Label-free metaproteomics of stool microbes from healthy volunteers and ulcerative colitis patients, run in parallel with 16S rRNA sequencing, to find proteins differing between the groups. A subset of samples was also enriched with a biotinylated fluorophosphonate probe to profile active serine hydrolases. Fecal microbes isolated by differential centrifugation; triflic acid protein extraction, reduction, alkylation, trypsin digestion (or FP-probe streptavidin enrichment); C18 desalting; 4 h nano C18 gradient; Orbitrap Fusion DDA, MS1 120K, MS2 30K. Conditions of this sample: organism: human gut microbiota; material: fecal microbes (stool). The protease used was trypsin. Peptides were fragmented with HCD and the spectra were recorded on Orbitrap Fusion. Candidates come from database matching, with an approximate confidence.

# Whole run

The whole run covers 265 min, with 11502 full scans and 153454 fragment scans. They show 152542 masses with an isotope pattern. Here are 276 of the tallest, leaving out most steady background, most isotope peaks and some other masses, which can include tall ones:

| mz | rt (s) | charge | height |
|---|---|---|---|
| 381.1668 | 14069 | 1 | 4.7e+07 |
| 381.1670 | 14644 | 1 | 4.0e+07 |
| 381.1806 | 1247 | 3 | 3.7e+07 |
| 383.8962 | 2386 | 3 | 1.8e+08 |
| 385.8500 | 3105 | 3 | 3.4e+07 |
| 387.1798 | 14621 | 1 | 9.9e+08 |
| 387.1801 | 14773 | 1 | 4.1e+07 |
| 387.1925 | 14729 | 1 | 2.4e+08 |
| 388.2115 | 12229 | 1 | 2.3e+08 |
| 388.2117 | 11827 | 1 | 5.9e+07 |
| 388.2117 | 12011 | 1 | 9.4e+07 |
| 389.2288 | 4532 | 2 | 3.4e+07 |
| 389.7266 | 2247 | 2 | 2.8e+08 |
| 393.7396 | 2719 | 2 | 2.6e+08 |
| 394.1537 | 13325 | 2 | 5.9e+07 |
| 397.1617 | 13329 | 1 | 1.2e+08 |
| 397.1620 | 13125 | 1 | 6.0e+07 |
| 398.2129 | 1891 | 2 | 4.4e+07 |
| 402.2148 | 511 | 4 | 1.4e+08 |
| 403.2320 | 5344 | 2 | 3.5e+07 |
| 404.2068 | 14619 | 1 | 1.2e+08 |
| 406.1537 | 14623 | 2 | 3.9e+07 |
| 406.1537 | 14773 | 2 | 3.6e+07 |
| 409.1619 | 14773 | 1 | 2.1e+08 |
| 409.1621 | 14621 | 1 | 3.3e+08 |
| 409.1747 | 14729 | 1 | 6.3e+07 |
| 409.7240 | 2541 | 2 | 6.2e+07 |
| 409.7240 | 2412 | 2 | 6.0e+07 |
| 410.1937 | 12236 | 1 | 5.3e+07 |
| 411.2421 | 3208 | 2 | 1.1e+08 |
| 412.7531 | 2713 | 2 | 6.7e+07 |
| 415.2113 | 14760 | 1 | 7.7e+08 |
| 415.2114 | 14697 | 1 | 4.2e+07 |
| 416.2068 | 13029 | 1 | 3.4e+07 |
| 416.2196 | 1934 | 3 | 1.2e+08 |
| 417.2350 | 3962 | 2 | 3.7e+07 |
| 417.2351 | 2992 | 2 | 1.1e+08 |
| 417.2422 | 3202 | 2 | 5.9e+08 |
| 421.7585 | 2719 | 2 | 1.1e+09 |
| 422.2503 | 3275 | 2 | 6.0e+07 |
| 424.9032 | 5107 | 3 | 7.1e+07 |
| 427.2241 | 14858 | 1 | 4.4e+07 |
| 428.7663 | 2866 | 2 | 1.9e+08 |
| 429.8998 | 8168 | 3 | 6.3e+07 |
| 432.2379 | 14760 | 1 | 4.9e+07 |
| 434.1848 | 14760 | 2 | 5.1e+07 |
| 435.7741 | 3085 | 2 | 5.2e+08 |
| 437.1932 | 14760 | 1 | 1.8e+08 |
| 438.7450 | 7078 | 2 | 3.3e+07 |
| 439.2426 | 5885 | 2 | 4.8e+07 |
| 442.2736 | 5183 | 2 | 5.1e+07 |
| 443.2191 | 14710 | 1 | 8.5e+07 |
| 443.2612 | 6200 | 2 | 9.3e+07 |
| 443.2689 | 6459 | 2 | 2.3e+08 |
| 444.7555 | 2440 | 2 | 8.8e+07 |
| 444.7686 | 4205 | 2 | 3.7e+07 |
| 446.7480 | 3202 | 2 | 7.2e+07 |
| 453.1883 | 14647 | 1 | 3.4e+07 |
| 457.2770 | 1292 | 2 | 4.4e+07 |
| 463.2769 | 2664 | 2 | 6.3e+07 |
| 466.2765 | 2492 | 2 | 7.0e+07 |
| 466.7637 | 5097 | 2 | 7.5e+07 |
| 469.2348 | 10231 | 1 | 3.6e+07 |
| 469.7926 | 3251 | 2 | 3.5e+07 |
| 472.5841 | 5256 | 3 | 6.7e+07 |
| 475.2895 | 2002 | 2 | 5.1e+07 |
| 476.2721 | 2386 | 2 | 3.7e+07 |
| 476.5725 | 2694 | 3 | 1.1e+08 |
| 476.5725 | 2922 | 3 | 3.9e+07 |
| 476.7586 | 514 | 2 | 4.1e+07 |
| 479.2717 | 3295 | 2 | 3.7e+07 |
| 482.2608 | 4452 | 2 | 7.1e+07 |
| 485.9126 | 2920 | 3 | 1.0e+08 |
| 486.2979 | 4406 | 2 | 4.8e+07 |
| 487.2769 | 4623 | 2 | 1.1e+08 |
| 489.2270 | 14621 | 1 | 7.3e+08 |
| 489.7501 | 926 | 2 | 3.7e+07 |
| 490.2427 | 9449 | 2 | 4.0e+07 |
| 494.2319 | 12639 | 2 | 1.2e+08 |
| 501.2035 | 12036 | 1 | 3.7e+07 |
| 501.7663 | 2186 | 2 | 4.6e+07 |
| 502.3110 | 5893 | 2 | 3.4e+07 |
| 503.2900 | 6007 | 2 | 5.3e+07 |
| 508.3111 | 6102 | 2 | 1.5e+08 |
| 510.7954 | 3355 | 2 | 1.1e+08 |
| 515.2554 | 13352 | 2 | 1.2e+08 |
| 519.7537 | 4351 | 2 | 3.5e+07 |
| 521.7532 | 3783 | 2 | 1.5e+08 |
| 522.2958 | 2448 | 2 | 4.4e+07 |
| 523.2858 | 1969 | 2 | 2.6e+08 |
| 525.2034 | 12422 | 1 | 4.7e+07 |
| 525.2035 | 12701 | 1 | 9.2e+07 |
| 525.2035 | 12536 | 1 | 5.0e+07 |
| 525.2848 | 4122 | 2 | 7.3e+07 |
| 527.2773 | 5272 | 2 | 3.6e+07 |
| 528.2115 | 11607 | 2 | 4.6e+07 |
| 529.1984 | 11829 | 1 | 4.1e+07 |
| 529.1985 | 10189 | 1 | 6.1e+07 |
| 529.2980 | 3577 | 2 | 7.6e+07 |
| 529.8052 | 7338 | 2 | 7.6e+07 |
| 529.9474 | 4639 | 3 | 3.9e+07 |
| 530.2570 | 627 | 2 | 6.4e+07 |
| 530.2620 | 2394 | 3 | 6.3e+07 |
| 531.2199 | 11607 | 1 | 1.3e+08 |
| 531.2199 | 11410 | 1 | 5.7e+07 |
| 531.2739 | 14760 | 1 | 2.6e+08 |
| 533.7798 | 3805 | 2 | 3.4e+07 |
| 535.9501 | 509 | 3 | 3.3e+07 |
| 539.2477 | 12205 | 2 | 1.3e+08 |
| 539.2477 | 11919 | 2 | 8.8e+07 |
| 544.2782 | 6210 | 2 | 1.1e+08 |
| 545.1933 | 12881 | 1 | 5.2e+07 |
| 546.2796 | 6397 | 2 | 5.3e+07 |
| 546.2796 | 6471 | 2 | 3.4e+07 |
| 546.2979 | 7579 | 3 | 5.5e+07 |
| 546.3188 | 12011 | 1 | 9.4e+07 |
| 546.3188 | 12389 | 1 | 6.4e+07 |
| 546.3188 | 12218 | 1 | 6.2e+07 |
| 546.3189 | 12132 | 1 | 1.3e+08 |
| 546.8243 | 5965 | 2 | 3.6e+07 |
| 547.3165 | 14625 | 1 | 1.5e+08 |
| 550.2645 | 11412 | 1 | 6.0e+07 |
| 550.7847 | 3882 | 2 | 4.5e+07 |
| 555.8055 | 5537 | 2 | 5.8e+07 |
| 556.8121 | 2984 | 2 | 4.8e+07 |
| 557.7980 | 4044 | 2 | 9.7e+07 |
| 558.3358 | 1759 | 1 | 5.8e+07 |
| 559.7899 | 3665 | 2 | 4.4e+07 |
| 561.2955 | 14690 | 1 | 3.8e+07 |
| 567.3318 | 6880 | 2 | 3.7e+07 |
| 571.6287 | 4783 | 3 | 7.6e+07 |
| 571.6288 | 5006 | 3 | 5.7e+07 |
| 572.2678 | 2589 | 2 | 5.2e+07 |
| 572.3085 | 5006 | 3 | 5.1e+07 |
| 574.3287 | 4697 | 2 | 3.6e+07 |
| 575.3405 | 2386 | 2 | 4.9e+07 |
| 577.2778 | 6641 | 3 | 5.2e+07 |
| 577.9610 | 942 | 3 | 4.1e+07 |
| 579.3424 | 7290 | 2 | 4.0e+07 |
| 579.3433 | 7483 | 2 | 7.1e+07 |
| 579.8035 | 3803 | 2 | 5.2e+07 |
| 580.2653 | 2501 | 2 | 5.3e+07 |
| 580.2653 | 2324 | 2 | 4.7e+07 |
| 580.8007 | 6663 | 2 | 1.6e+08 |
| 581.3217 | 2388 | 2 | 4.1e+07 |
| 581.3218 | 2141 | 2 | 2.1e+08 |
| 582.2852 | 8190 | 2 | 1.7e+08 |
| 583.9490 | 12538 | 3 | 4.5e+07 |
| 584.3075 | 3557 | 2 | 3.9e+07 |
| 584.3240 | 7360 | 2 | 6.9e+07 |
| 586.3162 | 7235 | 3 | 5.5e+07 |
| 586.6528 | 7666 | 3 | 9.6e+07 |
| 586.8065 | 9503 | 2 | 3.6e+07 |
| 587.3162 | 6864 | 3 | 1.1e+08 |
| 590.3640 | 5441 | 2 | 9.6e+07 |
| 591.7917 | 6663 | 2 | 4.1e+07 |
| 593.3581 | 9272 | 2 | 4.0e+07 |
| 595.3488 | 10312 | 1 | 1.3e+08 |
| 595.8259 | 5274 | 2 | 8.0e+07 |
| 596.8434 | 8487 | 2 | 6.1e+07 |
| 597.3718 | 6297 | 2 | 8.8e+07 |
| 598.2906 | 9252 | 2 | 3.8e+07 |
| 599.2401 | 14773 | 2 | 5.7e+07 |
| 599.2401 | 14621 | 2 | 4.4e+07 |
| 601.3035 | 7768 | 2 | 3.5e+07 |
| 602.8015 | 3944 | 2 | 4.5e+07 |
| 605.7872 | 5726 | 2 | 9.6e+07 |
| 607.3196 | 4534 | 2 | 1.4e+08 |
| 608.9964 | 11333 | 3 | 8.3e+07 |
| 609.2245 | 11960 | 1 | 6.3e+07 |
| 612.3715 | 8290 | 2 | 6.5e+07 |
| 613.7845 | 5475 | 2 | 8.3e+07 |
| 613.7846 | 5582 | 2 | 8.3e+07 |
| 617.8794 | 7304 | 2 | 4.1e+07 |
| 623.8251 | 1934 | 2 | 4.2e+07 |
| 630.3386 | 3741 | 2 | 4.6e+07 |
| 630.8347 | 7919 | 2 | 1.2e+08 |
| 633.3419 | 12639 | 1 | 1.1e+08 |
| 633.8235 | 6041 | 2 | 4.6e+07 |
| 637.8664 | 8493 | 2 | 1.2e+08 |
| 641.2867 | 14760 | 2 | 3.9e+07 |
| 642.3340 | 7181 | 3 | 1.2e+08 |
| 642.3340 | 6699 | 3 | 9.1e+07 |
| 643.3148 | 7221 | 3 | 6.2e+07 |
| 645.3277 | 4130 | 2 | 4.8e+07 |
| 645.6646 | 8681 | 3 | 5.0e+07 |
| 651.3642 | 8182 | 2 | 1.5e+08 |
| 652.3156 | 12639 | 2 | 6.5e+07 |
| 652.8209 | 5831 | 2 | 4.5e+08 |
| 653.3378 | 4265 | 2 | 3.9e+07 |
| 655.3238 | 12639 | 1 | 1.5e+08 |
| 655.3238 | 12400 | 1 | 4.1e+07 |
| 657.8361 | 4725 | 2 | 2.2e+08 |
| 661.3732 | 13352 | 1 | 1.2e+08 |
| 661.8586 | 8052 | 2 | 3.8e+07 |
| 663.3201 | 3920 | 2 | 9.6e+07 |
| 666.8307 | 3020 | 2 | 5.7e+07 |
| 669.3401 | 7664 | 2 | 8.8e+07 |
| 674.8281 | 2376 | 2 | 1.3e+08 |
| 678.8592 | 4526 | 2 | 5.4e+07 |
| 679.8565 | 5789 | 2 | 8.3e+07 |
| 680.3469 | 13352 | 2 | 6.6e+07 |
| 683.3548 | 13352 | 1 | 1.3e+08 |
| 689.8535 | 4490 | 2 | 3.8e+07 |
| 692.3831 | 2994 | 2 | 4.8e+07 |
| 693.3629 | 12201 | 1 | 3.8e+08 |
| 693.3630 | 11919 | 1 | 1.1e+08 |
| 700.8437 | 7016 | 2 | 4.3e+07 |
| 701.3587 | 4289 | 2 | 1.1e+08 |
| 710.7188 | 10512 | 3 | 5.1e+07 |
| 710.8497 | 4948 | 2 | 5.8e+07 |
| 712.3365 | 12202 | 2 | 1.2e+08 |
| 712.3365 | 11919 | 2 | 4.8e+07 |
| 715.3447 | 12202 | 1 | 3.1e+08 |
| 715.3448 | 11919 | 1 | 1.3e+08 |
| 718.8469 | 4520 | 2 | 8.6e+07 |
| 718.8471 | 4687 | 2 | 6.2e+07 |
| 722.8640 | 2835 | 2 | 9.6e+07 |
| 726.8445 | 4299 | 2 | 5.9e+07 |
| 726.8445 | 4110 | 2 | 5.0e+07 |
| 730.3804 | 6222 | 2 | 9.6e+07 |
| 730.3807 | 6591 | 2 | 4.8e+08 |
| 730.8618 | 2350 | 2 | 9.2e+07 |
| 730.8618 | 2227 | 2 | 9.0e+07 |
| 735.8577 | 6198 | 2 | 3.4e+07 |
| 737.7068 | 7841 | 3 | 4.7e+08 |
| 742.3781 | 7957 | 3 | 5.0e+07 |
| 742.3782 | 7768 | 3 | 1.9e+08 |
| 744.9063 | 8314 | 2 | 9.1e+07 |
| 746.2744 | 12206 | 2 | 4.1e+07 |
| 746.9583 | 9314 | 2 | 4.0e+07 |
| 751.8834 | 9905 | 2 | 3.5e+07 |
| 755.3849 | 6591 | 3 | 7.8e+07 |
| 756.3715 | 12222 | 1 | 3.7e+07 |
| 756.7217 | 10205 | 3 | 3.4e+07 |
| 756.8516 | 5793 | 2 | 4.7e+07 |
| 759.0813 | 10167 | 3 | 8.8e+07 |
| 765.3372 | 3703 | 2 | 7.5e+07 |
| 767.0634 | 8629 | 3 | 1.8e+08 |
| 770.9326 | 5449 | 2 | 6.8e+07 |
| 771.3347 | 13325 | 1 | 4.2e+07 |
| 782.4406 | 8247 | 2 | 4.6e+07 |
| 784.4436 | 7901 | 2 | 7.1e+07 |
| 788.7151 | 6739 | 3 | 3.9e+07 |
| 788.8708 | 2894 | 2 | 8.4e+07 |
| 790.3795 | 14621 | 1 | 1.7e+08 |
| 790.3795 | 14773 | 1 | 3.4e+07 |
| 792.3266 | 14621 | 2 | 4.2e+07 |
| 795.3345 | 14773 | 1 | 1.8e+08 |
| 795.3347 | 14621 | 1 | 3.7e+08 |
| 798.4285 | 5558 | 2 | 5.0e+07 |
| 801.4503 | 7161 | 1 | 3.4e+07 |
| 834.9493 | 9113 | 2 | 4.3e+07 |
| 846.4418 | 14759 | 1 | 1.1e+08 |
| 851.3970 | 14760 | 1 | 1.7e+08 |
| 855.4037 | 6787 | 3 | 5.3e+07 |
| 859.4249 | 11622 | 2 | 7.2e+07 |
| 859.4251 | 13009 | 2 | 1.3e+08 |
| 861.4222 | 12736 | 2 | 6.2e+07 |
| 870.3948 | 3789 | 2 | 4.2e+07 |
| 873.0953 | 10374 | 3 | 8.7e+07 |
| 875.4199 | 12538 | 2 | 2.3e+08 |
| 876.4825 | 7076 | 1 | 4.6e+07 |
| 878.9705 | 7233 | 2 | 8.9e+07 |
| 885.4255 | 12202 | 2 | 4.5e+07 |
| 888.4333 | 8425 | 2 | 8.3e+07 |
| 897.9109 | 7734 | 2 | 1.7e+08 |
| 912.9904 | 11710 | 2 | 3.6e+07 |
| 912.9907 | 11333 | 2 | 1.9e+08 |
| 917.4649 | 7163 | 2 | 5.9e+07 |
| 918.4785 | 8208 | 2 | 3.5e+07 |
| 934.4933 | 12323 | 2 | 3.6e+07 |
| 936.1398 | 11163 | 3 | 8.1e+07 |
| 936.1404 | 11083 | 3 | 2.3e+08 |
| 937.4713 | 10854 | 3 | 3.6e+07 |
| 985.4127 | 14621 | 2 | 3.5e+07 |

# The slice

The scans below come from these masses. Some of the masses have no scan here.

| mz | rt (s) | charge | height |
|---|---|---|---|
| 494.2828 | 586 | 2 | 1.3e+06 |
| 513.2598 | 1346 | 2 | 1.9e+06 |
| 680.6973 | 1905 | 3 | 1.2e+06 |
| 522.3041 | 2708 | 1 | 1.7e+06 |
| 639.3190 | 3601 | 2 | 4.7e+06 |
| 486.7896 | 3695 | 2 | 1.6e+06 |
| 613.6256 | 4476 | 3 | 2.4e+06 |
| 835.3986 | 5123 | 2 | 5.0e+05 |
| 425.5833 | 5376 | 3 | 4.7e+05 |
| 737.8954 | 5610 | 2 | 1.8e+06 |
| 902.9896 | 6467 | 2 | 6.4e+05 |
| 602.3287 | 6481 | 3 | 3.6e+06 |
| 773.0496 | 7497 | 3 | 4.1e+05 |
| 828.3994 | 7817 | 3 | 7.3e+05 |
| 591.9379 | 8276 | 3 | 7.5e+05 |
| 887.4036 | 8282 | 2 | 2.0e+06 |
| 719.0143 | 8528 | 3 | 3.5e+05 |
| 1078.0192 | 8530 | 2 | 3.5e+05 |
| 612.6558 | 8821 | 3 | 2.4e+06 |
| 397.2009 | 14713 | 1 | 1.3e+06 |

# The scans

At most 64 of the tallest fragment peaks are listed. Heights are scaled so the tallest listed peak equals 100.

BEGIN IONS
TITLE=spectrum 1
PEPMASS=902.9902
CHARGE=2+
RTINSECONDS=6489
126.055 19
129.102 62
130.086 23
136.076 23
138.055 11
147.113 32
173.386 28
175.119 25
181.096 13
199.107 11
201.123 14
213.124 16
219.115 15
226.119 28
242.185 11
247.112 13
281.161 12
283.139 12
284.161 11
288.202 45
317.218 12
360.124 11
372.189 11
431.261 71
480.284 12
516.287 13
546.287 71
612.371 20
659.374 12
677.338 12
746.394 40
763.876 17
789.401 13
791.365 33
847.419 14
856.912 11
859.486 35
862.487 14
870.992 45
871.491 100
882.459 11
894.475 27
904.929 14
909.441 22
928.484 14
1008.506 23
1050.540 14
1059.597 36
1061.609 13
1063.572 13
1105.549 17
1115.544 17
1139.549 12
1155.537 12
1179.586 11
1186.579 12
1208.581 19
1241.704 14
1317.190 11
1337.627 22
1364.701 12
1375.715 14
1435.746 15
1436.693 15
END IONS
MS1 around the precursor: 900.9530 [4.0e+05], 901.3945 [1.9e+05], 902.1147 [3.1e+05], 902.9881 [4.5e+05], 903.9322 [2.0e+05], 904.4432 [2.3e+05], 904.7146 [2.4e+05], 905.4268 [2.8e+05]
Assigned peaks: 129.102 y1-H2O | 130.086 y1-NH3 | 147.113 y1 | 242.185 b2 | 317.218 y3 | 431.261 y5 | 546.287 y6 | 659.374 y7 | 847.419 b7 | 859.486 y9 | 870.992 p-CH4SO++ | 894.475 p-NH3++ | 928.484 b8-H2O | 1241.704 y13-CH4SO
Ranking: {"KLEEM[Oxidation]VTVLSIDGGGIK": "99%"}

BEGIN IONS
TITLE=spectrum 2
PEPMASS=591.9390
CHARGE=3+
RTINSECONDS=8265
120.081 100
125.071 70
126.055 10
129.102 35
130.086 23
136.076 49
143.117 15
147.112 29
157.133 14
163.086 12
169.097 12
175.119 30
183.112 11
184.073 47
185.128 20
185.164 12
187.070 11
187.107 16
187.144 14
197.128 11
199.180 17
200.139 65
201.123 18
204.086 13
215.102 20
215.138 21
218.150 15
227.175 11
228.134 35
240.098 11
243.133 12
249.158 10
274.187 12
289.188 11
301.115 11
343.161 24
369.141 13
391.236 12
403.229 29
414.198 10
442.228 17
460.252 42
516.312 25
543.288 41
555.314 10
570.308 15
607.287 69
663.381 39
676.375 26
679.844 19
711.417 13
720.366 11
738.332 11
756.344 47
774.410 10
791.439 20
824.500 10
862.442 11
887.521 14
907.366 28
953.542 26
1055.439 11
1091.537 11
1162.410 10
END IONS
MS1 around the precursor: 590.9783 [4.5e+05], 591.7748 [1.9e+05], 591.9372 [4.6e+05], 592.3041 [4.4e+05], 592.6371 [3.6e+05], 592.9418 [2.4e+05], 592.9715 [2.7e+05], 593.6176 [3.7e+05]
Assigned peaks: 120.081 F immonium | 136.076 Y immonium | 169.097 b2 | 175.119 y1 | 274.187 y2 | 403.229 y3 | 460.252 y4 | 543.288 y5-CH4SO | 607.287 y5 | 720.366 y6 | 907.366 b8
Ranking: {"APTTEYEDFIM[Oxidation]GEVR": "99%"}

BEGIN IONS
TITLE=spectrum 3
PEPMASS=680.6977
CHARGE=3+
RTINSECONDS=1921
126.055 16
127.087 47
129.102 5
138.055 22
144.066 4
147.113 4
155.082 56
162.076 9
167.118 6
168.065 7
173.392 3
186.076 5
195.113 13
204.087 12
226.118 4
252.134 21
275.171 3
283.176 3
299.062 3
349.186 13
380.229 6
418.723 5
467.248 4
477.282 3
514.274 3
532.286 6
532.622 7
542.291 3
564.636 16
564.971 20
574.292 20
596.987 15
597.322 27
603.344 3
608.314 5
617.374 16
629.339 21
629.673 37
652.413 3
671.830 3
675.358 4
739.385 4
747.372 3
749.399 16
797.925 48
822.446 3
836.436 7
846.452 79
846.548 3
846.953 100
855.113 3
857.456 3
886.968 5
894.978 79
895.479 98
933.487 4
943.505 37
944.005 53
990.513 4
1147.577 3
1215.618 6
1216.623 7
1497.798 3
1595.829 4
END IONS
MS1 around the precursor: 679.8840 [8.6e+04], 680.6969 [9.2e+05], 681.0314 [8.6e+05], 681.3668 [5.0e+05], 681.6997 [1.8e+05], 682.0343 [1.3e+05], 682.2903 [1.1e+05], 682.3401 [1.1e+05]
Assigned peaks: none made
Ranking: no confident match

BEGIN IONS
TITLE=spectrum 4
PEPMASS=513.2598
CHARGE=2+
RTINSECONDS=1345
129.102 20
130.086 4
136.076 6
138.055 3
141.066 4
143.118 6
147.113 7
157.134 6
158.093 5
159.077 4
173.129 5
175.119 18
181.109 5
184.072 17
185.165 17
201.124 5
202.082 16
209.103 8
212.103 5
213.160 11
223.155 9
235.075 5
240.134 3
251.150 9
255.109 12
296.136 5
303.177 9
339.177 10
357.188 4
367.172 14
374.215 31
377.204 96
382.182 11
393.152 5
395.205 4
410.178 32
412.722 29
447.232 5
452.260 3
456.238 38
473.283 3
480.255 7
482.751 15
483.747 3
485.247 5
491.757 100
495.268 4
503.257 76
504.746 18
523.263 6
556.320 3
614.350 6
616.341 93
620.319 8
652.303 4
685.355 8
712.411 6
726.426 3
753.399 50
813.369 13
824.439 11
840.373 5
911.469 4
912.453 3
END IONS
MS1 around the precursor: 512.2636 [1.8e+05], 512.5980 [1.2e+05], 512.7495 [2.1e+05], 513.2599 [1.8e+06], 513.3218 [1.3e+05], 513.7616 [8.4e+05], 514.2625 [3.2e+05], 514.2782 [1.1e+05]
Assigned peaks: 141.066 SA-H2O internal | 158.093 y1-NH3 | 159.077 SA internal | 175.119 y1 | 181.109 AH-CO internal | 184.072 b2-H2O | 202.082 b2 | 209.103 AH internal | 223.155 HI-CO internal | 251.150 HI internal | 255.109 b3-H2O | 296.136 SAH internal | 303.177 y3 | 357.188 y4-NH3 | 374.215 y4 | 377.204 y7++ | 382.182 a4 | 410.178 b4 | 412.722 y8++ | 447.232 y9-H2O++ | 456.238 y9++ | 485.247 y5-H2O | 495.268 a5 | 503.257 y5 | 504.746 p-NH3++ | 523.263 b5 | 616.341 y6 | 652.303 b6 | 753.399 y7 | 824.439 y8 | 911.469 y9
Ranking: {"[Carbamyl]-ASAHIEAGAR": "85%", "none of these": "15%"}

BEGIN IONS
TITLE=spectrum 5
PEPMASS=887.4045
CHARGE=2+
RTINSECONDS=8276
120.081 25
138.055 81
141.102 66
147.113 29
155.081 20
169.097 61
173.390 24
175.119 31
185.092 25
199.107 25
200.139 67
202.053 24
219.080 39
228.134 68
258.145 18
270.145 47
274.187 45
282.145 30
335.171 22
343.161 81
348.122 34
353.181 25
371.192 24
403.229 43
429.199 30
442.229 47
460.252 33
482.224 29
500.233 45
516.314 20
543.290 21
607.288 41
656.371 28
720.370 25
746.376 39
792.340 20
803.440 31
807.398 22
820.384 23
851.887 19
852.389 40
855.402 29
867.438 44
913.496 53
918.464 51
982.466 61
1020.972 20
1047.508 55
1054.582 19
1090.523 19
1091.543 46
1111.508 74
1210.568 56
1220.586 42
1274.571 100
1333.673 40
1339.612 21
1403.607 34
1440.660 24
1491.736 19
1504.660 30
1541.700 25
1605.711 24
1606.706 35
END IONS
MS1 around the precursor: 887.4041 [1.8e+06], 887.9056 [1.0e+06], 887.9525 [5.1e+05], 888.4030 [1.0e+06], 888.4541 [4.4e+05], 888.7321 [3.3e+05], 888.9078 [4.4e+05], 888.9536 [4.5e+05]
Same neutral mass as scan 2, in a different charge state and at about the same time. Recurring here: scan 2's b2, y1, y2, y3, y4, y5 and y6.
Assigned peaks: 120.081 F immonium | 141.102 a2 | 169.097 b2 | 175.119 y1 | 270.145 b3 | 274.187 y2 | 353.181 b4-H2O | 371.192 b4 | 403.229 y3 | 429.199 PTTE internal | 460.252 y4 | 482.224 b5-H2O | 500.233 b5 | 543.290 y5-CH4SO | 607.288 y5 | 656.371 y6-CH4SO | 720.370 y6 | 792.340 b7 | 803.440 y7-CH4SO | 851.887 y14++ | 855.402 p-CH4SO++ | 867.438 y7 | 918.464 y8-CH4SO | 982.466 y8 | 1047.508 y9-CH4SO | 1111.508 y9 | 1210.568 y10-CH4SO | 1274.571 y10 | 1339.612 y11-CH4SO | 1403.607 y11 | 1440.660 y12-CH4SO | 1504.660 y12 | 1541.700 y13-CH4SO | 1605.711 y13 | 1606.706 y13 iso1
Ranking: {"APTTEYEDFIM[Oxidation]GEVR": "99%"}

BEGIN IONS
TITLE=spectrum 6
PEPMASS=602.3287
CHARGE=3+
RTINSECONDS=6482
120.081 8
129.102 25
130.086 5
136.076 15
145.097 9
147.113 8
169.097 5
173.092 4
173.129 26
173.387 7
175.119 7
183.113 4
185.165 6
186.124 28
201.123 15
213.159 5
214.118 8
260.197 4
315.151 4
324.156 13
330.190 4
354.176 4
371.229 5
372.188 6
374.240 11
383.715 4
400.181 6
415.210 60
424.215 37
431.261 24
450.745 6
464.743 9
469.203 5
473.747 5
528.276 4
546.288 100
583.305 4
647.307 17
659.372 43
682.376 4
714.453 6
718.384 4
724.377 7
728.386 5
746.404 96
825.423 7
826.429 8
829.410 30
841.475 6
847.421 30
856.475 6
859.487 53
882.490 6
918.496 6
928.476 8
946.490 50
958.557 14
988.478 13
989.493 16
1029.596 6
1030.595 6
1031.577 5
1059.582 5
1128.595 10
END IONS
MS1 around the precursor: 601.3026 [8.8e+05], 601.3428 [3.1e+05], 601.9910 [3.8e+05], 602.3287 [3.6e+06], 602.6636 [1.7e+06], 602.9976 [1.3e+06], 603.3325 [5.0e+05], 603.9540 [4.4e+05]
Same neutral mass as scan 1, in a different charge state and at about the same time. Recurring here: scan 1's b7, y1, y5, y6, y7 and y9.
Assigned peaks: 129.102 y1-H2O | 130.086 y1-NH3 | 147.113 y1 | 173.129 VT-CO internal | 183.113 VT-H2O internal | 185.165 VL-CO internal | 201.123 VT internal | 213.159 VL internal | 260.197 y2 | 315.151 b5-H2O++ | 324.156 b5++ | 330.190 y7++ | 371.229 b3 | 374.240 y4 | 415.210 b7-H2O++ | 424.215 b7++ | 431.261 y5 | 464.743 b8-H2O++ | 473.747 b8++ | 528.276 y6-H2O | 546.288 y6 | 583.305 b5-CH4SO | 647.307 b5 | 659.372 y7 | 682.376 b6-CH4SO | 746.404 y8 | 829.410 b7-H2O | 841.475 y9-H2O | 847.421 b7 | 859.487 y9 | 882.490 b8-CH4SO | 918.496 a8 | 928.476 b8-H2O | 946.490 b8 | 958.557 y10 | 1031.577 a9 | 1059.582 b9 | 1128.595 b10-H2O
Ranking: {"KLEEM[Oxidation]VTVLSIDGGGIK": "99%"}

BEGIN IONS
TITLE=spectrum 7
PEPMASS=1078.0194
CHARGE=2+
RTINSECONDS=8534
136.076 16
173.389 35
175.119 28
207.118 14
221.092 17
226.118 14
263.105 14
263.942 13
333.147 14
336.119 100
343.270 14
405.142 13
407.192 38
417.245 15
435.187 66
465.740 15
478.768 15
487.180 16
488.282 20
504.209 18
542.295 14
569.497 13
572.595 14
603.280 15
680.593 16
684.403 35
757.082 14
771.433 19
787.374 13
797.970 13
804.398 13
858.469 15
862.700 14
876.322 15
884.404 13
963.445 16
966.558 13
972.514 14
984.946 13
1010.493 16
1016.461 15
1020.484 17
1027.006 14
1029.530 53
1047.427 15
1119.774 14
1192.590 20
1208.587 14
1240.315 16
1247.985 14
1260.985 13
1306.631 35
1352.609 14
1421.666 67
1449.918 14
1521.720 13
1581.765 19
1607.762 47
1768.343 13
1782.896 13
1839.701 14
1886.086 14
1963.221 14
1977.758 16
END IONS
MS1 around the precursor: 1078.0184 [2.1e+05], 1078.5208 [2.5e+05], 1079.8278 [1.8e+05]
Assigned peaks: 136.076 Y immonium | 175.119 y1 | 221.092 b2 | 336.119 b3 | 407.192 a4 | 417.245 y3 | 435.187 b4 | 488.282 y4 | 684.403 y6 | 771.433 y7 | 858.469 y8 | 963.445 b9 | 972.514 y9 | 1029.530 y10 | 1192.590 y11 | 1306.631 y12 | 1421.666 y13 | 1607.762 y15
Ranking: {"GYDVISVDNYGNSSPVALER": "99%"}

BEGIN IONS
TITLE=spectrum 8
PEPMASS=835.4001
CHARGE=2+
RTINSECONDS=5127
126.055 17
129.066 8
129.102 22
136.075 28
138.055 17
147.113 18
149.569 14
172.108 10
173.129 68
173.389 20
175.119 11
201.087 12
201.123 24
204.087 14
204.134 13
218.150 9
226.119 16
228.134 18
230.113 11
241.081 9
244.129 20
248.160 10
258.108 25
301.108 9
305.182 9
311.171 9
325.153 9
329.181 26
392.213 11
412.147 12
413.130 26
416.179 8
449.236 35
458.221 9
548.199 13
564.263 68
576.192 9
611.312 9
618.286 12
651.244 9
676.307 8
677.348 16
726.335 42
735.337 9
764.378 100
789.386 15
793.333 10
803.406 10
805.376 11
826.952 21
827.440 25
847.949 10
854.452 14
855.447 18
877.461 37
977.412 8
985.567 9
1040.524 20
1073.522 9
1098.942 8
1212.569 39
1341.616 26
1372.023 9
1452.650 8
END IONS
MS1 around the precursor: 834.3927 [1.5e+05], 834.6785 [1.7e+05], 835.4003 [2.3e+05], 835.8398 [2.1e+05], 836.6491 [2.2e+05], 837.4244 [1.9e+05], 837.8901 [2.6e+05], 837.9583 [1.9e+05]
Assigned peaks: 129.102 y1-H2O | 136.075 Y immonium | 147.113 y1 | 173.129 a2 | 201.123 b2 | 204.134 y2 | 228.134 VQ internal | 230.113 QE-CO internal | 258.108 QE internal | 305.182 y3 | 311.171 b3-H2O | 329.181 b3 | 392.213 y4 | 449.236 y5 | 458.221 b4 | 564.263 y6 | 677.348 y7 | 726.335 y14-H2O++ | 735.337 y14++ | 764.378 y8 | 793.333 b7 | 877.461 y9 | 1040.524 y10 | 1212.569 y12 | 1341.616 y13 | 1452.650 y14-NH3
Ranking: {"TVQEGDYISLDGSTGK": "99%"}

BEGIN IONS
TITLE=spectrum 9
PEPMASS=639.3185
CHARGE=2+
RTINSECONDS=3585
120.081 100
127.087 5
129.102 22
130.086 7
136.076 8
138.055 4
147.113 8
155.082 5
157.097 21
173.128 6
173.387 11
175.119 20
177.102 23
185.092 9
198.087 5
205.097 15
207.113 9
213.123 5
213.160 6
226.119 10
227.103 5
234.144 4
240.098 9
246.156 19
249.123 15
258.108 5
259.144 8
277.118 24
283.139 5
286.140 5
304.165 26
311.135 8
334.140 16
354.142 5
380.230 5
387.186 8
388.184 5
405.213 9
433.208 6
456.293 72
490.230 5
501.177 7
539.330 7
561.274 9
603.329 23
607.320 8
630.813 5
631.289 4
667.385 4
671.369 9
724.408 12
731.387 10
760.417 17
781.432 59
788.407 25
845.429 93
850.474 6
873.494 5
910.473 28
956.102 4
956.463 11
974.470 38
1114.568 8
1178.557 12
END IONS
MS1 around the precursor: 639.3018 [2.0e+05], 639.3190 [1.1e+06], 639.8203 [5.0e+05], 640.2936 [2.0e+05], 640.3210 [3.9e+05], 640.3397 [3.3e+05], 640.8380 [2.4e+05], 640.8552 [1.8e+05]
Assigned peaks: 120.081 F immonium | 129.102 a2 | 157.097 b2 | 175.119 y1 | 177.102 GF-CO internal | 205.097 GF internal | 246.156 y2 | 249.123 FE-CO internal | 277.118 FE internal | 304.165 b3 | 334.140 GFE internal | 405.213 a4 | 433.208 b4 | 456.293 y4 | 490.230 b5 | 539.330 y5-CH4SO | 561.274 y10++ | 603.329 y5 | 607.320 p-CH4SO++ | 667.385 y6-CH4SO | 724.408 y7-CH4SO | 731.387 y6 | 781.432 y8-CH4SO | 788.407 y7 | 845.429 y8 | 910.473 y9-CH4SO | 956.463 y9-H2O | 974.470 y9 | 1114.568 y11-CH4SO | 1178.557 y11
Ranking: {"VGFEGGQM[Oxidation]PLAR": "99%"}

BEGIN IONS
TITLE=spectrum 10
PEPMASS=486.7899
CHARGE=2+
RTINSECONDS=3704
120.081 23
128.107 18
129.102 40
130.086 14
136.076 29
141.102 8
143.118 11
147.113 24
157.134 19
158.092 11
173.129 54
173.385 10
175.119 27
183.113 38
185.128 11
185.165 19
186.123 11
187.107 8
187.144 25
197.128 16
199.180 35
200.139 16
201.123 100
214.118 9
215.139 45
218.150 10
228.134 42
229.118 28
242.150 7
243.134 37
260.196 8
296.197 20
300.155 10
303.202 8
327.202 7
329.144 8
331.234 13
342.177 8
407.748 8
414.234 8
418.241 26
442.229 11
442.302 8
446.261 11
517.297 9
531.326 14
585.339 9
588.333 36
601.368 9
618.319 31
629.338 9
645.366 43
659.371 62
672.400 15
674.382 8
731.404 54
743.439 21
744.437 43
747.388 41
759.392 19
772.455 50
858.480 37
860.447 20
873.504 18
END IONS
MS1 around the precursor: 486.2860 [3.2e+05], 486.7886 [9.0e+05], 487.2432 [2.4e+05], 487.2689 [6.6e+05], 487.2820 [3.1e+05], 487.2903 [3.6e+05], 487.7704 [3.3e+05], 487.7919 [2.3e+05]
Assigned peaks: 129.102 y1-H2O | 130.086 y1-NH3 | 147.113 y1 | 173.129 a2 | 183.113 b2-H2O | 200.139 y2-H2O | 201.123 b2 | 214.118 AAA internal | 218.150 y2 | 296.197 b3-H2O | 300.155 ADL internal | 327.202 LAAA internal | 329.144 AAAD internal | 331.234 y3 | 446.261 y4 | 517.297 y5 | 588.333 y6 | 659.371 y7 | 772.455 y8 | 873.504 y9
Ranking: {"VTLAAADLAK": "99%"}

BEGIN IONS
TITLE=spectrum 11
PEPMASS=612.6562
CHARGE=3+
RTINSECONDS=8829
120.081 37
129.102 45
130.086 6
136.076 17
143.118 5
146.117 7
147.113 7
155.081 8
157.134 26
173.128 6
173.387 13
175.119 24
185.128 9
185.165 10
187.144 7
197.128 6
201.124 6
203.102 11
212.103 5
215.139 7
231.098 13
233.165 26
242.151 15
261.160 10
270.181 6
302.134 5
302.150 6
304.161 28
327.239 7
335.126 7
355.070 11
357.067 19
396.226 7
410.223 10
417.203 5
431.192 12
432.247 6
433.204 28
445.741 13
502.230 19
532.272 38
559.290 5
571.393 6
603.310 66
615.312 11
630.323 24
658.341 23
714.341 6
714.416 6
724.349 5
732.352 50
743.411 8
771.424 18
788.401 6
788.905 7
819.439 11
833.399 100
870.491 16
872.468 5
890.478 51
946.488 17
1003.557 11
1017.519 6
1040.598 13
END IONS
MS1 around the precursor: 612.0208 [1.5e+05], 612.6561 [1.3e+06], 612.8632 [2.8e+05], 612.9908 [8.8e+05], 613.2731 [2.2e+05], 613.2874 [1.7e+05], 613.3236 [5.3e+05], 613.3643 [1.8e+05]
Assigned peaks: 120.081 F immonium | 155.081 PG internal | 157.134 AI-CO internal | 175.119 y1 | 185.128 AI internal | 187.144 IT-CO internal | 197.128 IT-H2O internal | 203.102 TE-CO internal | 215.139 IT internal | 231.098 TE internal | 233.165 a2 | 261.160 b2 | 302.134 TEA internal | 302.150 PGF internal | 304.161 y2 | 410.223 b7++ | 417.203 y7++ | 431.192 PGFE internal | 433.204 y3 | 445.741 b8++ | 502.230 PGFEA internal | 532.272 y4 | 603.310 y5 | 615.312 PGFEAI internal | 714.341 y6-H2O | 732.352 y6 | 788.401 y14++ | 788.905 y14++ iso1 | 819.439 b7 | 833.399 y7 | 872.468 b8-H2O | 890.478 b8 | 946.488 y8 | 1003.557 b9 | 1017.519 y9
Ranking: {"FLKPGFEAITEAVEER": "99%"}

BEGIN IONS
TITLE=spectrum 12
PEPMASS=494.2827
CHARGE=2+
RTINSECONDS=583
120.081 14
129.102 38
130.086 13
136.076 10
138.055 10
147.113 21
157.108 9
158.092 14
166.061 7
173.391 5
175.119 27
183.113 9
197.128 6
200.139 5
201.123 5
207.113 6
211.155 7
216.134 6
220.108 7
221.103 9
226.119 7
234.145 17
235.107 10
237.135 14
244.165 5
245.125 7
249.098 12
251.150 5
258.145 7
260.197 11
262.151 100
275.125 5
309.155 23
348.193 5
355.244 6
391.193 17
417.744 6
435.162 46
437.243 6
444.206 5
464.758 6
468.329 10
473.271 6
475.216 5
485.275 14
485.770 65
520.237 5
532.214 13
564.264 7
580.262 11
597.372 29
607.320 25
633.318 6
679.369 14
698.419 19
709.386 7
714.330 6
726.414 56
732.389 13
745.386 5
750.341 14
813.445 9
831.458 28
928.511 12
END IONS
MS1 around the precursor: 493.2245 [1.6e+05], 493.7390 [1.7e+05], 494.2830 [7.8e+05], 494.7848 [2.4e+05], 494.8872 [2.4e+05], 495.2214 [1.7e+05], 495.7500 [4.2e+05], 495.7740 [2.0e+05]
Assigned peaks: 157.108 y1-H2O | 158.092 y1-NH3 | 175.119 y1 | 355.244 b3 | 391.193 y3 | 468.329 b4 | 485.275 p-H2O++ | 485.770 p-NH3++ | 520.237 y4 | 597.372 b5 | 633.318 y5 | 732.389 y6 | 813.445 b7
Ranking: {"VRVLESER": "55%", "VRVLEESR": "40%"}
The order of two neighbouring residues is in doubt.

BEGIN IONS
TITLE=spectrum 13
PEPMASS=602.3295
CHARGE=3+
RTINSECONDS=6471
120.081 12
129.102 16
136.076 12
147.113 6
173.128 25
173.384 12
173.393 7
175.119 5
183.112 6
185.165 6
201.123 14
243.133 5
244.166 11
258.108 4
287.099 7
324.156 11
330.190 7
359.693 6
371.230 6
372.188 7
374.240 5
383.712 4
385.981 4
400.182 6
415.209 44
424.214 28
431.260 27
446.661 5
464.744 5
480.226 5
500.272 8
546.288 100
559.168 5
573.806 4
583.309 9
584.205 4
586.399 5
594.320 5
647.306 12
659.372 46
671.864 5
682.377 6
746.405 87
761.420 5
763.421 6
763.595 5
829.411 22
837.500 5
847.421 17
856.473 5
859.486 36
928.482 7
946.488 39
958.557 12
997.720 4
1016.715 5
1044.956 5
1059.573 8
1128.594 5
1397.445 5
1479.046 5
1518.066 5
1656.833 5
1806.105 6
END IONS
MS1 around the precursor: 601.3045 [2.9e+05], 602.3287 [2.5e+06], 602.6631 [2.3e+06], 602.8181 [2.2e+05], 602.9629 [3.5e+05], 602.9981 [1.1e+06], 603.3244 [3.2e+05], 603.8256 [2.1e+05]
The same neutral mass as scan 1, in a different charge state and at about the same time. Recurring here: scan 1's b7, y1, y5, y6, y7 and y9.
Assigned peaks: 129.102 y1-H2O | 147.113 y1 | 173.128 VT-CO internal | 183.112 VT-H2O internal | 201.123 VT internal | 243.133 LE internal | 287.099 DGGG internal | 324.156 b5++ | 330.190 y7++ | 371.230 b3 | 374.240 y4 | 415.209 b7-H2O++ | 424.214 b7++ | 431.260 y5 | 464.744 b8-H2O++ | 500.272 b4 | 546.288 y6 | 573.806 b10++ | 583.309 b5-CH4SO | 647.306 b5 | 659.372 y7 | 682.377 b6-CH4SO | 746.405 y8 | 829.411 b7-H2O | 847.421 b7 | 859.486 y9 | 928.482 b8-H2O | 946.488 b8 | 958.557 y10 | 1059.573 b9 | 1128.594 b10-H2O
Ranking: {"KLEEM[Oxidation]VTVLSIDGGGIK": "99%"}

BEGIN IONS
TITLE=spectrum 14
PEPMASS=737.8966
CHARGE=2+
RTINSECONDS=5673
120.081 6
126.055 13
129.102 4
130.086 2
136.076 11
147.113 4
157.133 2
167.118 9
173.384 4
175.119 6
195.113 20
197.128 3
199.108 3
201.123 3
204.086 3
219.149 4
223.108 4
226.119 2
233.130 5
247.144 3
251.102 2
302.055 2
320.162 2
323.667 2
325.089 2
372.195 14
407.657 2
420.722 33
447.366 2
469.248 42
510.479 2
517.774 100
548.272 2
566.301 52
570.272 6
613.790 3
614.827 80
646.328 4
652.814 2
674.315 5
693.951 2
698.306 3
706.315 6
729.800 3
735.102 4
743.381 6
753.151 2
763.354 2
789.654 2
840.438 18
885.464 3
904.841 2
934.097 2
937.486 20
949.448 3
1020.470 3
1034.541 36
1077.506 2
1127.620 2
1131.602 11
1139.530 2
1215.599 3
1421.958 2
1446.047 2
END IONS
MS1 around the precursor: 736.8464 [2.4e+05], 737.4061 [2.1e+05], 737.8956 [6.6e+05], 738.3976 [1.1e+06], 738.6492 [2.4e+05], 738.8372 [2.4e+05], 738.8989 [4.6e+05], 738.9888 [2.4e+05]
Assigned peaks: none made
Ranking: unidentified

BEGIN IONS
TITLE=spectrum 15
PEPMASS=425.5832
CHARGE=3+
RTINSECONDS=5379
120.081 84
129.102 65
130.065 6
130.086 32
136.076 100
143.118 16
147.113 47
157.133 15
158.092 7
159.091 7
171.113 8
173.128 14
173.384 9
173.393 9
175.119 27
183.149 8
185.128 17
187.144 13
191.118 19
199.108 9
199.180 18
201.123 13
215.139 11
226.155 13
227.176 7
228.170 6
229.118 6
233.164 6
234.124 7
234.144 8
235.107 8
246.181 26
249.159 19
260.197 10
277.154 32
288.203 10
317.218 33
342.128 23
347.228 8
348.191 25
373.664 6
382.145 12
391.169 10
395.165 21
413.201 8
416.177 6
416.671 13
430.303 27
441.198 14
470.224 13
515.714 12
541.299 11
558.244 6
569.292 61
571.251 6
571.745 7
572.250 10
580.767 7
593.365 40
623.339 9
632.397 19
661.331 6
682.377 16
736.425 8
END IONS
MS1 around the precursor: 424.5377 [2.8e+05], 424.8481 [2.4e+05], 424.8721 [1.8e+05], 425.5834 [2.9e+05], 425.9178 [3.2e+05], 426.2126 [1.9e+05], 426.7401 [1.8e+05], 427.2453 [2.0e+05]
Assigned peaks: 129.102 y1-H2O | 130.086 y1-NH3 | 136.076 Y immonium | 147.113 y1 | 226.155 b2 | 228.170 y2-H2O | 246.181 y2 | 317.218 y3 | 342.128 PED internal | 348.191 YLA internal | 430.303 y4 | 441.198 PEDV internal | 470.224 b4 | 541.299 a5 | 569.292 b5 | 593.365 y5 | 682.377 b6
Ranking: {"KPEDVIYLAVK": "99%"}

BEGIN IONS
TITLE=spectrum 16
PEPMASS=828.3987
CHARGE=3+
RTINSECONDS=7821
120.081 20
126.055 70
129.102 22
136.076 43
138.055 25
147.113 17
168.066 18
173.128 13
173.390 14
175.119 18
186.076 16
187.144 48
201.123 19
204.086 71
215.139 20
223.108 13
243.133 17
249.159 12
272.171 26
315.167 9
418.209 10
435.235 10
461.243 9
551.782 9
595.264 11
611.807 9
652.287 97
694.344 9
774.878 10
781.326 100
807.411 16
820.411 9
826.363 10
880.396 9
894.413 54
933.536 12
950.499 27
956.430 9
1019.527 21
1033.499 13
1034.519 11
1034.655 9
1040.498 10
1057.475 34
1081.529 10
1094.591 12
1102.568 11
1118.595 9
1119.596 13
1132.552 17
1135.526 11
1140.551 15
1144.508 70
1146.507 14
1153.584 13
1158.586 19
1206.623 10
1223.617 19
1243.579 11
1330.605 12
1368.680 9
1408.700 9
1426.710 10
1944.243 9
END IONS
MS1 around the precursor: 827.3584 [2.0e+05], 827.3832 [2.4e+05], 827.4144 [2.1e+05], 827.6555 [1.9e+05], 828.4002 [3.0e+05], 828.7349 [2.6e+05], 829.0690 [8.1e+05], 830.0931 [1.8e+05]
Assigned peaks: 136.076 Y immonium | 173.128 IS-CO internal | 175.119 y1 | 187.144 a2 | 201.123 IS internal | 215.139 b2 | 243.133 LE internal | 272.171 y2 | 418.209 y3-NH3 | 435.235 y3 | 595.264 y4 | 611.807 b10-H2O++ | 652.287 y5 | 781.326 y6 | 894.413 y7 | 1040.498 b8 | 1057.475 y8 | 1144.508 y9 | 1153.584 b9 | 1243.579 y10 | 1330.605 y11 | 1408.700 b12-H2O | 1426.710 b12
Ranking: {"TINGIHSN[HexNAc]ISVSYLEGC[Carbamidomethyl]YPR": "40%", "TIN[HexNAc]GIHSNISVSYLEGC[Carbamidomethyl]YPR": "30%", "TINGIHS[HexNAc]NISVSYLEGC[Carbamidomethyl]YPR": "15%", "none of these": "15%"}
The doubt is over which residue is modified.

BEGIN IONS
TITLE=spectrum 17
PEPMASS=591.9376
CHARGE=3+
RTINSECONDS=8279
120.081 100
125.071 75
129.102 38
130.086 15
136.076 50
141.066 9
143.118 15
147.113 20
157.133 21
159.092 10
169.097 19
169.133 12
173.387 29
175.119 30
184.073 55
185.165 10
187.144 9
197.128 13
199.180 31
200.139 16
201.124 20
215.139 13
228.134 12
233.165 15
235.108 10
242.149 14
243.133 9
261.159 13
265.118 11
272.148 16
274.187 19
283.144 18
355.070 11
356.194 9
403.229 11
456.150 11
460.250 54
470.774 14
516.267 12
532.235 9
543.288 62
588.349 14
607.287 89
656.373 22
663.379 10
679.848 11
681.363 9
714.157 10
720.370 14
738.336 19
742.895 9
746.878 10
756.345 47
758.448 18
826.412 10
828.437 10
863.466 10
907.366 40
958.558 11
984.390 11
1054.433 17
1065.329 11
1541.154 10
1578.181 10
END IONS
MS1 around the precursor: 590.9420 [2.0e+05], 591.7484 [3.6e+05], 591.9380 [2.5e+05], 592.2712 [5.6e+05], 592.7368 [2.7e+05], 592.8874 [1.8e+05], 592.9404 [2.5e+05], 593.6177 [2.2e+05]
The same neutral mass as scan 5, at another charge and at about the same time. The peaks in common include scan 5's b2, y1, y2, y3, y4, y5 and y6.
Assigned peaks: 120.081 F immonium | 136.076 Y immonium | 169.097 b2 | 175.119 y1 | 242.149 a3 | 274.187 y2 | 403.229 y3 | 460.250 y4 | 543.288 y5-CH4SO | 607.287 y5 | 656.373 y6-CH4SO | 720.370 y6 | 907.366 b8 | 1054.433 b9
Ranking: {"APTTEYEDFIM[Oxidation]GEVR": "99%"}

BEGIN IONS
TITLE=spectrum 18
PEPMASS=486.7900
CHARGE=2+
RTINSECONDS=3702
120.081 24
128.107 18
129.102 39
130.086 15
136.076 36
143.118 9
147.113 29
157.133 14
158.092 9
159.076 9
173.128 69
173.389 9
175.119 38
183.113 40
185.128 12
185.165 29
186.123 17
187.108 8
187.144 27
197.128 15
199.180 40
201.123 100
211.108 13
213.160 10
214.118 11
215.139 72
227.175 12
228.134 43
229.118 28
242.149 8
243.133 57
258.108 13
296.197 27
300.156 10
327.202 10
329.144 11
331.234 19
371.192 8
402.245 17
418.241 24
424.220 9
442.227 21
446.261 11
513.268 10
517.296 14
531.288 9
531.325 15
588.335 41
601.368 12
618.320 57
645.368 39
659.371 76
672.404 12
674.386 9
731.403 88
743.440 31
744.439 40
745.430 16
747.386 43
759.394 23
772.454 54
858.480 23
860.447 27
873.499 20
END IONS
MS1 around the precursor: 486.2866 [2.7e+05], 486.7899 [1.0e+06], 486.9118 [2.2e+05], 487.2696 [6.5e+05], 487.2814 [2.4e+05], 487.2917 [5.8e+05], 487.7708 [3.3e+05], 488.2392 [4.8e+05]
Same precursor as scan 10 and at about the same time. Recurring here: scan 10's y1, y3, y4, y5, y6, y7, y8 and y9.
Assigned peaks: 129.102 y1-H2O | 130.086 y1-NH3 | 147.113 y1 | 173.128 a2 | 183.113 b2-H2O | 201.123 b2 | 214.118 AAA internal | 258.108 AAD internal | 296.197 b3-H2O | 300.156 ADL internal | 327.202 LAAA internal | 329.144 AAAD internal | 331.234 y3 | 371.192 AADL internal | 446.261 y4 | 517.296 y5 | 588.335 y6 | 659.371 y7 | 772.454 y8 | 873.499 y9
Ranking: {"VTLAAADLAK": "99%"}

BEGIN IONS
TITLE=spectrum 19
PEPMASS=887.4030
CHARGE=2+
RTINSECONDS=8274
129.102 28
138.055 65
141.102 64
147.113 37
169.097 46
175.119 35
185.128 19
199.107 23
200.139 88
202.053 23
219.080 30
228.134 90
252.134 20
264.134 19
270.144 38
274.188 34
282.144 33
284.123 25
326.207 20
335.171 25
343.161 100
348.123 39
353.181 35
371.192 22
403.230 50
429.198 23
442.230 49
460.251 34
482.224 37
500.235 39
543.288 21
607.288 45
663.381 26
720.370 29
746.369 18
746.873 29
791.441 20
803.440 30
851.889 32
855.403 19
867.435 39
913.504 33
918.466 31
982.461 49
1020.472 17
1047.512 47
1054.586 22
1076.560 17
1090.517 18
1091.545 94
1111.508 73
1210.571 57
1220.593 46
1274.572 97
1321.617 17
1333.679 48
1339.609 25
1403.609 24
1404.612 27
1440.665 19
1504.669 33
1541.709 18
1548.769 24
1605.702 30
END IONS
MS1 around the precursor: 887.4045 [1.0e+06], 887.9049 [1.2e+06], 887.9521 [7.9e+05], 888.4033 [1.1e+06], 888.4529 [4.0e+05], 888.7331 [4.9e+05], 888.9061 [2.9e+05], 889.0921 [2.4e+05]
Same neutral mass as scan 17, in a different charge state and at about the same time. Recurring here: scan 17's b2, y1, y2, y3, y4, y5 and y6.
Assigned peaks: 141.102 a2 | 169.097 b2 | 175.119 y1 | 252.134 b3-H2O | 270.144 b3 | 274.188 y2 | 353.181 b4-H2O | 371.192 b4 | 403.230 y3 | 429.198 PTTE internal | 460.251 y4 | 482.224 b5-H2O | 500.235 b5 | 543.288 y5-CH4SO | 607.288 y5 | 720.370 y6 | 803.440 y7-CH4SO | 851.889 y14++ | 855.403 p-CH4SO++ | 867.435 y7 | 918.466 y8-CH4SO | 982.461 y8 | 1047.512 y9-CH4SO | 1111.508 y9 | 1210.571 y10-CH4SO | 1274.572 y10 | 1339.609 y11-CH4SO | 1403.609 y11 | 1404.612 y11 iso1 | 1440.665 y12-CH4SO | 1504.669 y12 | 1541.709 y13-CH4SO | 1605.702 y13
Ranking: {"APTTEYEDFIM[Oxidation]GEVR": "99%"}

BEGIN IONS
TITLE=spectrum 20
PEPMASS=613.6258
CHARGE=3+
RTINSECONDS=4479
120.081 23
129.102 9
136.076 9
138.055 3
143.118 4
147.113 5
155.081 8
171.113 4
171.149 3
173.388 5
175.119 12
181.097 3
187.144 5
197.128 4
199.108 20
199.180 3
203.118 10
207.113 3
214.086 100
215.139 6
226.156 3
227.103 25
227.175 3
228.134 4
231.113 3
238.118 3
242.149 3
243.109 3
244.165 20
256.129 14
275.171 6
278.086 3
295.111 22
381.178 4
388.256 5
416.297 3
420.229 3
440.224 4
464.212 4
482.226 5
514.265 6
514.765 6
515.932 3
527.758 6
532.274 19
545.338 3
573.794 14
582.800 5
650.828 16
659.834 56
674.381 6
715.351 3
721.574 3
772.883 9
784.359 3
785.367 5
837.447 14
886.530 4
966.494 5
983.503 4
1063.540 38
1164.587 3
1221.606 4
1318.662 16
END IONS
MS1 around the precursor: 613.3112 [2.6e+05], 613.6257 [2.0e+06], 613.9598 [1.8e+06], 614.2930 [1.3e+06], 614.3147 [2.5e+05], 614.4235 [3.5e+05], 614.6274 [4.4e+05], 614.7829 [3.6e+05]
Assigned peaks: 120.081 F immonium | 136.076 Y immonium | 155.081 PG internal | 171.113 TP-CO internal | 175.119 y1 | 181.097 TP-H2O internal | 199.108 TP internal | 227.103 PE internal | 231.113 b2-CH4SO | 238.118 PGT-H2O internal | 256.129 PGT internal | 295.111 b2 | 381.178 PEPG internal | 416.297 y3 | 482.226 PEPGT internal | 532.274 y8++ | 545.338 y4 | 573.794 y9-H2O++ | 582.800 y9++ | 650.828 y11-H2O++ | 659.834 y11++ | 674.381 y5 | 715.351 y12-H2O++ | 772.883 y13++ | 837.447 y6 | 966.494 y7 | 1063.540 y8 | 1164.587 y9 | 1221.606 y10 | 1318.662 y11
Ranking: {"FM[Oxidation]PEPGTPEYEELKR": "99%"}

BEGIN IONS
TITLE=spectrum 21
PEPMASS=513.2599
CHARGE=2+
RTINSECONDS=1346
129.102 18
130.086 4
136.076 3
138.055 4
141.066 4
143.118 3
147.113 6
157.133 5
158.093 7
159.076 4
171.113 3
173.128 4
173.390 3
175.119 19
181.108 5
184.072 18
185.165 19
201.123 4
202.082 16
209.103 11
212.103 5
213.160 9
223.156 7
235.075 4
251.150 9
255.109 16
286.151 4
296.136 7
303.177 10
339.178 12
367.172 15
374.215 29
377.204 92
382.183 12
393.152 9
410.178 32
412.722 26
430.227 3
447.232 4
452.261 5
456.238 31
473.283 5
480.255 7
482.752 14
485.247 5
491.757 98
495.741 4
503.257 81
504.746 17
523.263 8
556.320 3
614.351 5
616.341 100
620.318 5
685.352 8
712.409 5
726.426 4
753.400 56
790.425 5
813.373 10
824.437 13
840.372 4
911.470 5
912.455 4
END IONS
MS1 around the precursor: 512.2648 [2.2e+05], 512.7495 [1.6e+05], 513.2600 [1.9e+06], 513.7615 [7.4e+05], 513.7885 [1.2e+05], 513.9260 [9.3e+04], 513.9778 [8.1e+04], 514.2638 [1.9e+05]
Same precursor as scan 4 and at about the same time. The peaks in common include scan 4's y5, y6, y7, y7++, y8, y8++, y9 and y9++.
Assigned peaks: 141.066 SA-H2O internal | 158.093 y1-NH3 | 159.076 SA internal | 175.119 y1 | 181.108 AH-CO internal | 184.072 b2-H2O | 202.082 b2 | 209.103 AH internal | 223.156 HI-CO internal | 251.150 HI internal | 255.109 b3-H2O | 286.151 y3-NH3 | 296.136 SAH internal | 303.177 y3 | 374.215 y4 | 377.204 y7++ | 382.183 a4 | 410.178 b4 | 412.722 y8++ | 447.232 y9-H2O++ | 456.238 y9++ | 485.247 y5-H2O | 503.257 y5 | 504.746 p-NH3++ | 523.263 b5 | 616.341 y6 | 753.400 y7 | 824.437 y8 | 911.470 y9
Ranking: {"[Carbamyl]-ASAHIEAGAR": "85%", "none of these": "15%"}

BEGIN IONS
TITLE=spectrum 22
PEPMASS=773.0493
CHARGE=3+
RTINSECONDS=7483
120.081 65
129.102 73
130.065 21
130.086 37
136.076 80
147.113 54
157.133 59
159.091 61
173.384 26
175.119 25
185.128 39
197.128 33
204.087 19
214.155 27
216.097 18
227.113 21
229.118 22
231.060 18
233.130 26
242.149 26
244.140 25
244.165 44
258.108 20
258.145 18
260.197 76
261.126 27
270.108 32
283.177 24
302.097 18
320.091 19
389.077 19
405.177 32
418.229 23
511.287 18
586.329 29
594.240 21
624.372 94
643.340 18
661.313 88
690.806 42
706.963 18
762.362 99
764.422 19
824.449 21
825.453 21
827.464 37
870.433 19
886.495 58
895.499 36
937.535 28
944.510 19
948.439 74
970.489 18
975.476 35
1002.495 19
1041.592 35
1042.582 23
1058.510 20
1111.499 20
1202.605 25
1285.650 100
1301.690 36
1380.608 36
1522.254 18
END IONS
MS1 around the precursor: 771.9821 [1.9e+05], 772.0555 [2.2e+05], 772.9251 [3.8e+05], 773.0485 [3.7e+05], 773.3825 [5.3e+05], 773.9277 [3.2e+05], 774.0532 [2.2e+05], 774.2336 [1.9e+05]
Assigned peaks: 129.102 y1-H2O | 130.086 y1-NH3 | 136.076 Y immonium | 147.113 y1 | 157.133 a2 | 159.091 W immonium | 185.128 b2 | 258.108 ADA internal | 258.145 y2-H2O | 270.108 PGD internal | 283.177 PGK internal | 418.229 y4 | 511.287 PGKEV internal | 624.372 PGKEVL internal | 661.313 y7 | 690.806 y13++ | 762.362 y8 | 824.449 b8 | 825.453 b8 iso1 | 937.535 b9 | 948.439 y9 | 1002.495 y19++ | 1111.499 y10 | 1380.608 y13
Ranking: {"ALEPGKEVLPGDYWTGADAAEK": "90%"}

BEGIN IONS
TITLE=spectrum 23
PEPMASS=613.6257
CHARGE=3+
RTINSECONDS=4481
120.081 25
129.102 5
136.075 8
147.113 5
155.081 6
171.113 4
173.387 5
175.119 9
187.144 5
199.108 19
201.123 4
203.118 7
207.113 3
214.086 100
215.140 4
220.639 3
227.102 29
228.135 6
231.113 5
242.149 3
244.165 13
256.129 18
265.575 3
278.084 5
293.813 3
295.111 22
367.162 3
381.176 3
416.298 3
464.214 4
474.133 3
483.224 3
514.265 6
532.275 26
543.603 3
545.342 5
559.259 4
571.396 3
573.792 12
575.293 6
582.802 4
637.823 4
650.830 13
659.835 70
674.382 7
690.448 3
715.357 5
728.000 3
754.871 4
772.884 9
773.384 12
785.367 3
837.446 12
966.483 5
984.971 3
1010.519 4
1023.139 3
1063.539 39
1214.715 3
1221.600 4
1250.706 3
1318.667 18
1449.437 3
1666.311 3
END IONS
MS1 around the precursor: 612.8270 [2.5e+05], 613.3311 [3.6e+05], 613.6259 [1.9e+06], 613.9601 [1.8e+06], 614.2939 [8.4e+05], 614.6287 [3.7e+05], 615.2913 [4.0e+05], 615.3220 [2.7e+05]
The same precursor as scan 20 and at about the same time. Recurring here: that scan's y7, y8, y8++, y9++, y10, y11, y11++ and y13++.
Assigned peaks: 120.081 F immonium | 136.075 Y immonium | 155.081 PG internal | 171.113 TP-CO internal | 175.119 y1 | 199.108 TP internal | 227.102 PE internal | 231.113 b2-CH4SO | 256.129 PGT internal | 295.111 b2 | 381.176 PEPG internal | 416.298 y3 | 532.275 y8++ | 545.342 y4 | 573.792 y9-H2O++ | 582.802 y9++ | 650.830 y11-H2O++ | 659.835 y11++ | 674.382 y5 | 715.357 y12-H2O++ | 772.884 y13++ | 773.384 y13++ iso1 | 837.446 y6 | 966.483 y7 | 1063.539 y8 | 1221.600 y10 | 1318.667 y11
Ranking: {"FM[Oxidation]PEPGTPEYEELKR": "99%"}

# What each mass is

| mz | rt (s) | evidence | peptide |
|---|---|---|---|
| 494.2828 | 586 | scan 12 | VRVLESER (uncertain) |
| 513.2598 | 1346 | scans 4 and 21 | [Carbamyl]-ASAHIEAGAR |
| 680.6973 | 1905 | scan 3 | not assigned |
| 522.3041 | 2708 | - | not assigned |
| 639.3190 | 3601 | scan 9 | VGFEGGQM[Oxidation]PLAR |
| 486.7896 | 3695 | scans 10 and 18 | VTLAAADLAK |
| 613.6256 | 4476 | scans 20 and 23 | FM[Oxidation]PEPGTPEYEELKR |
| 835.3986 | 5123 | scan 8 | TVQEGDYISLDGSTGK |
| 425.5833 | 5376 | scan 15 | KPEDVIYLAVK |
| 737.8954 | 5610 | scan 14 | not assigned |
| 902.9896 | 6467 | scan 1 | KLEEM[Oxidation]VTVLSIDGGGIK |
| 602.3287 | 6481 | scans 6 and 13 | KLEEM[Oxidation]VTVLSIDGGGIK |
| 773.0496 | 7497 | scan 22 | ALEPGKEVLPGDYWTGADAAEK |
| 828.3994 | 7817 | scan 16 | TINGIHSN[HexNAc]ISVSYLEGC[Carbamidomethyl]YPR (site uncertain) |
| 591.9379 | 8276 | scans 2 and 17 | APTTEYEDFIM[Oxidation]GEVR |
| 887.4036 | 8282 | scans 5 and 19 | APTTEYEDFIM[Oxidation]GEVR |
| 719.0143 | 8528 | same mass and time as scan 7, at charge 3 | GYDVISVDNYGNSSPVALER |
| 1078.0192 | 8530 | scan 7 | GYDVISVDNYGNSSPVALER |
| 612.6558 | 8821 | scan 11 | FLKPGFEAITEAVEER |
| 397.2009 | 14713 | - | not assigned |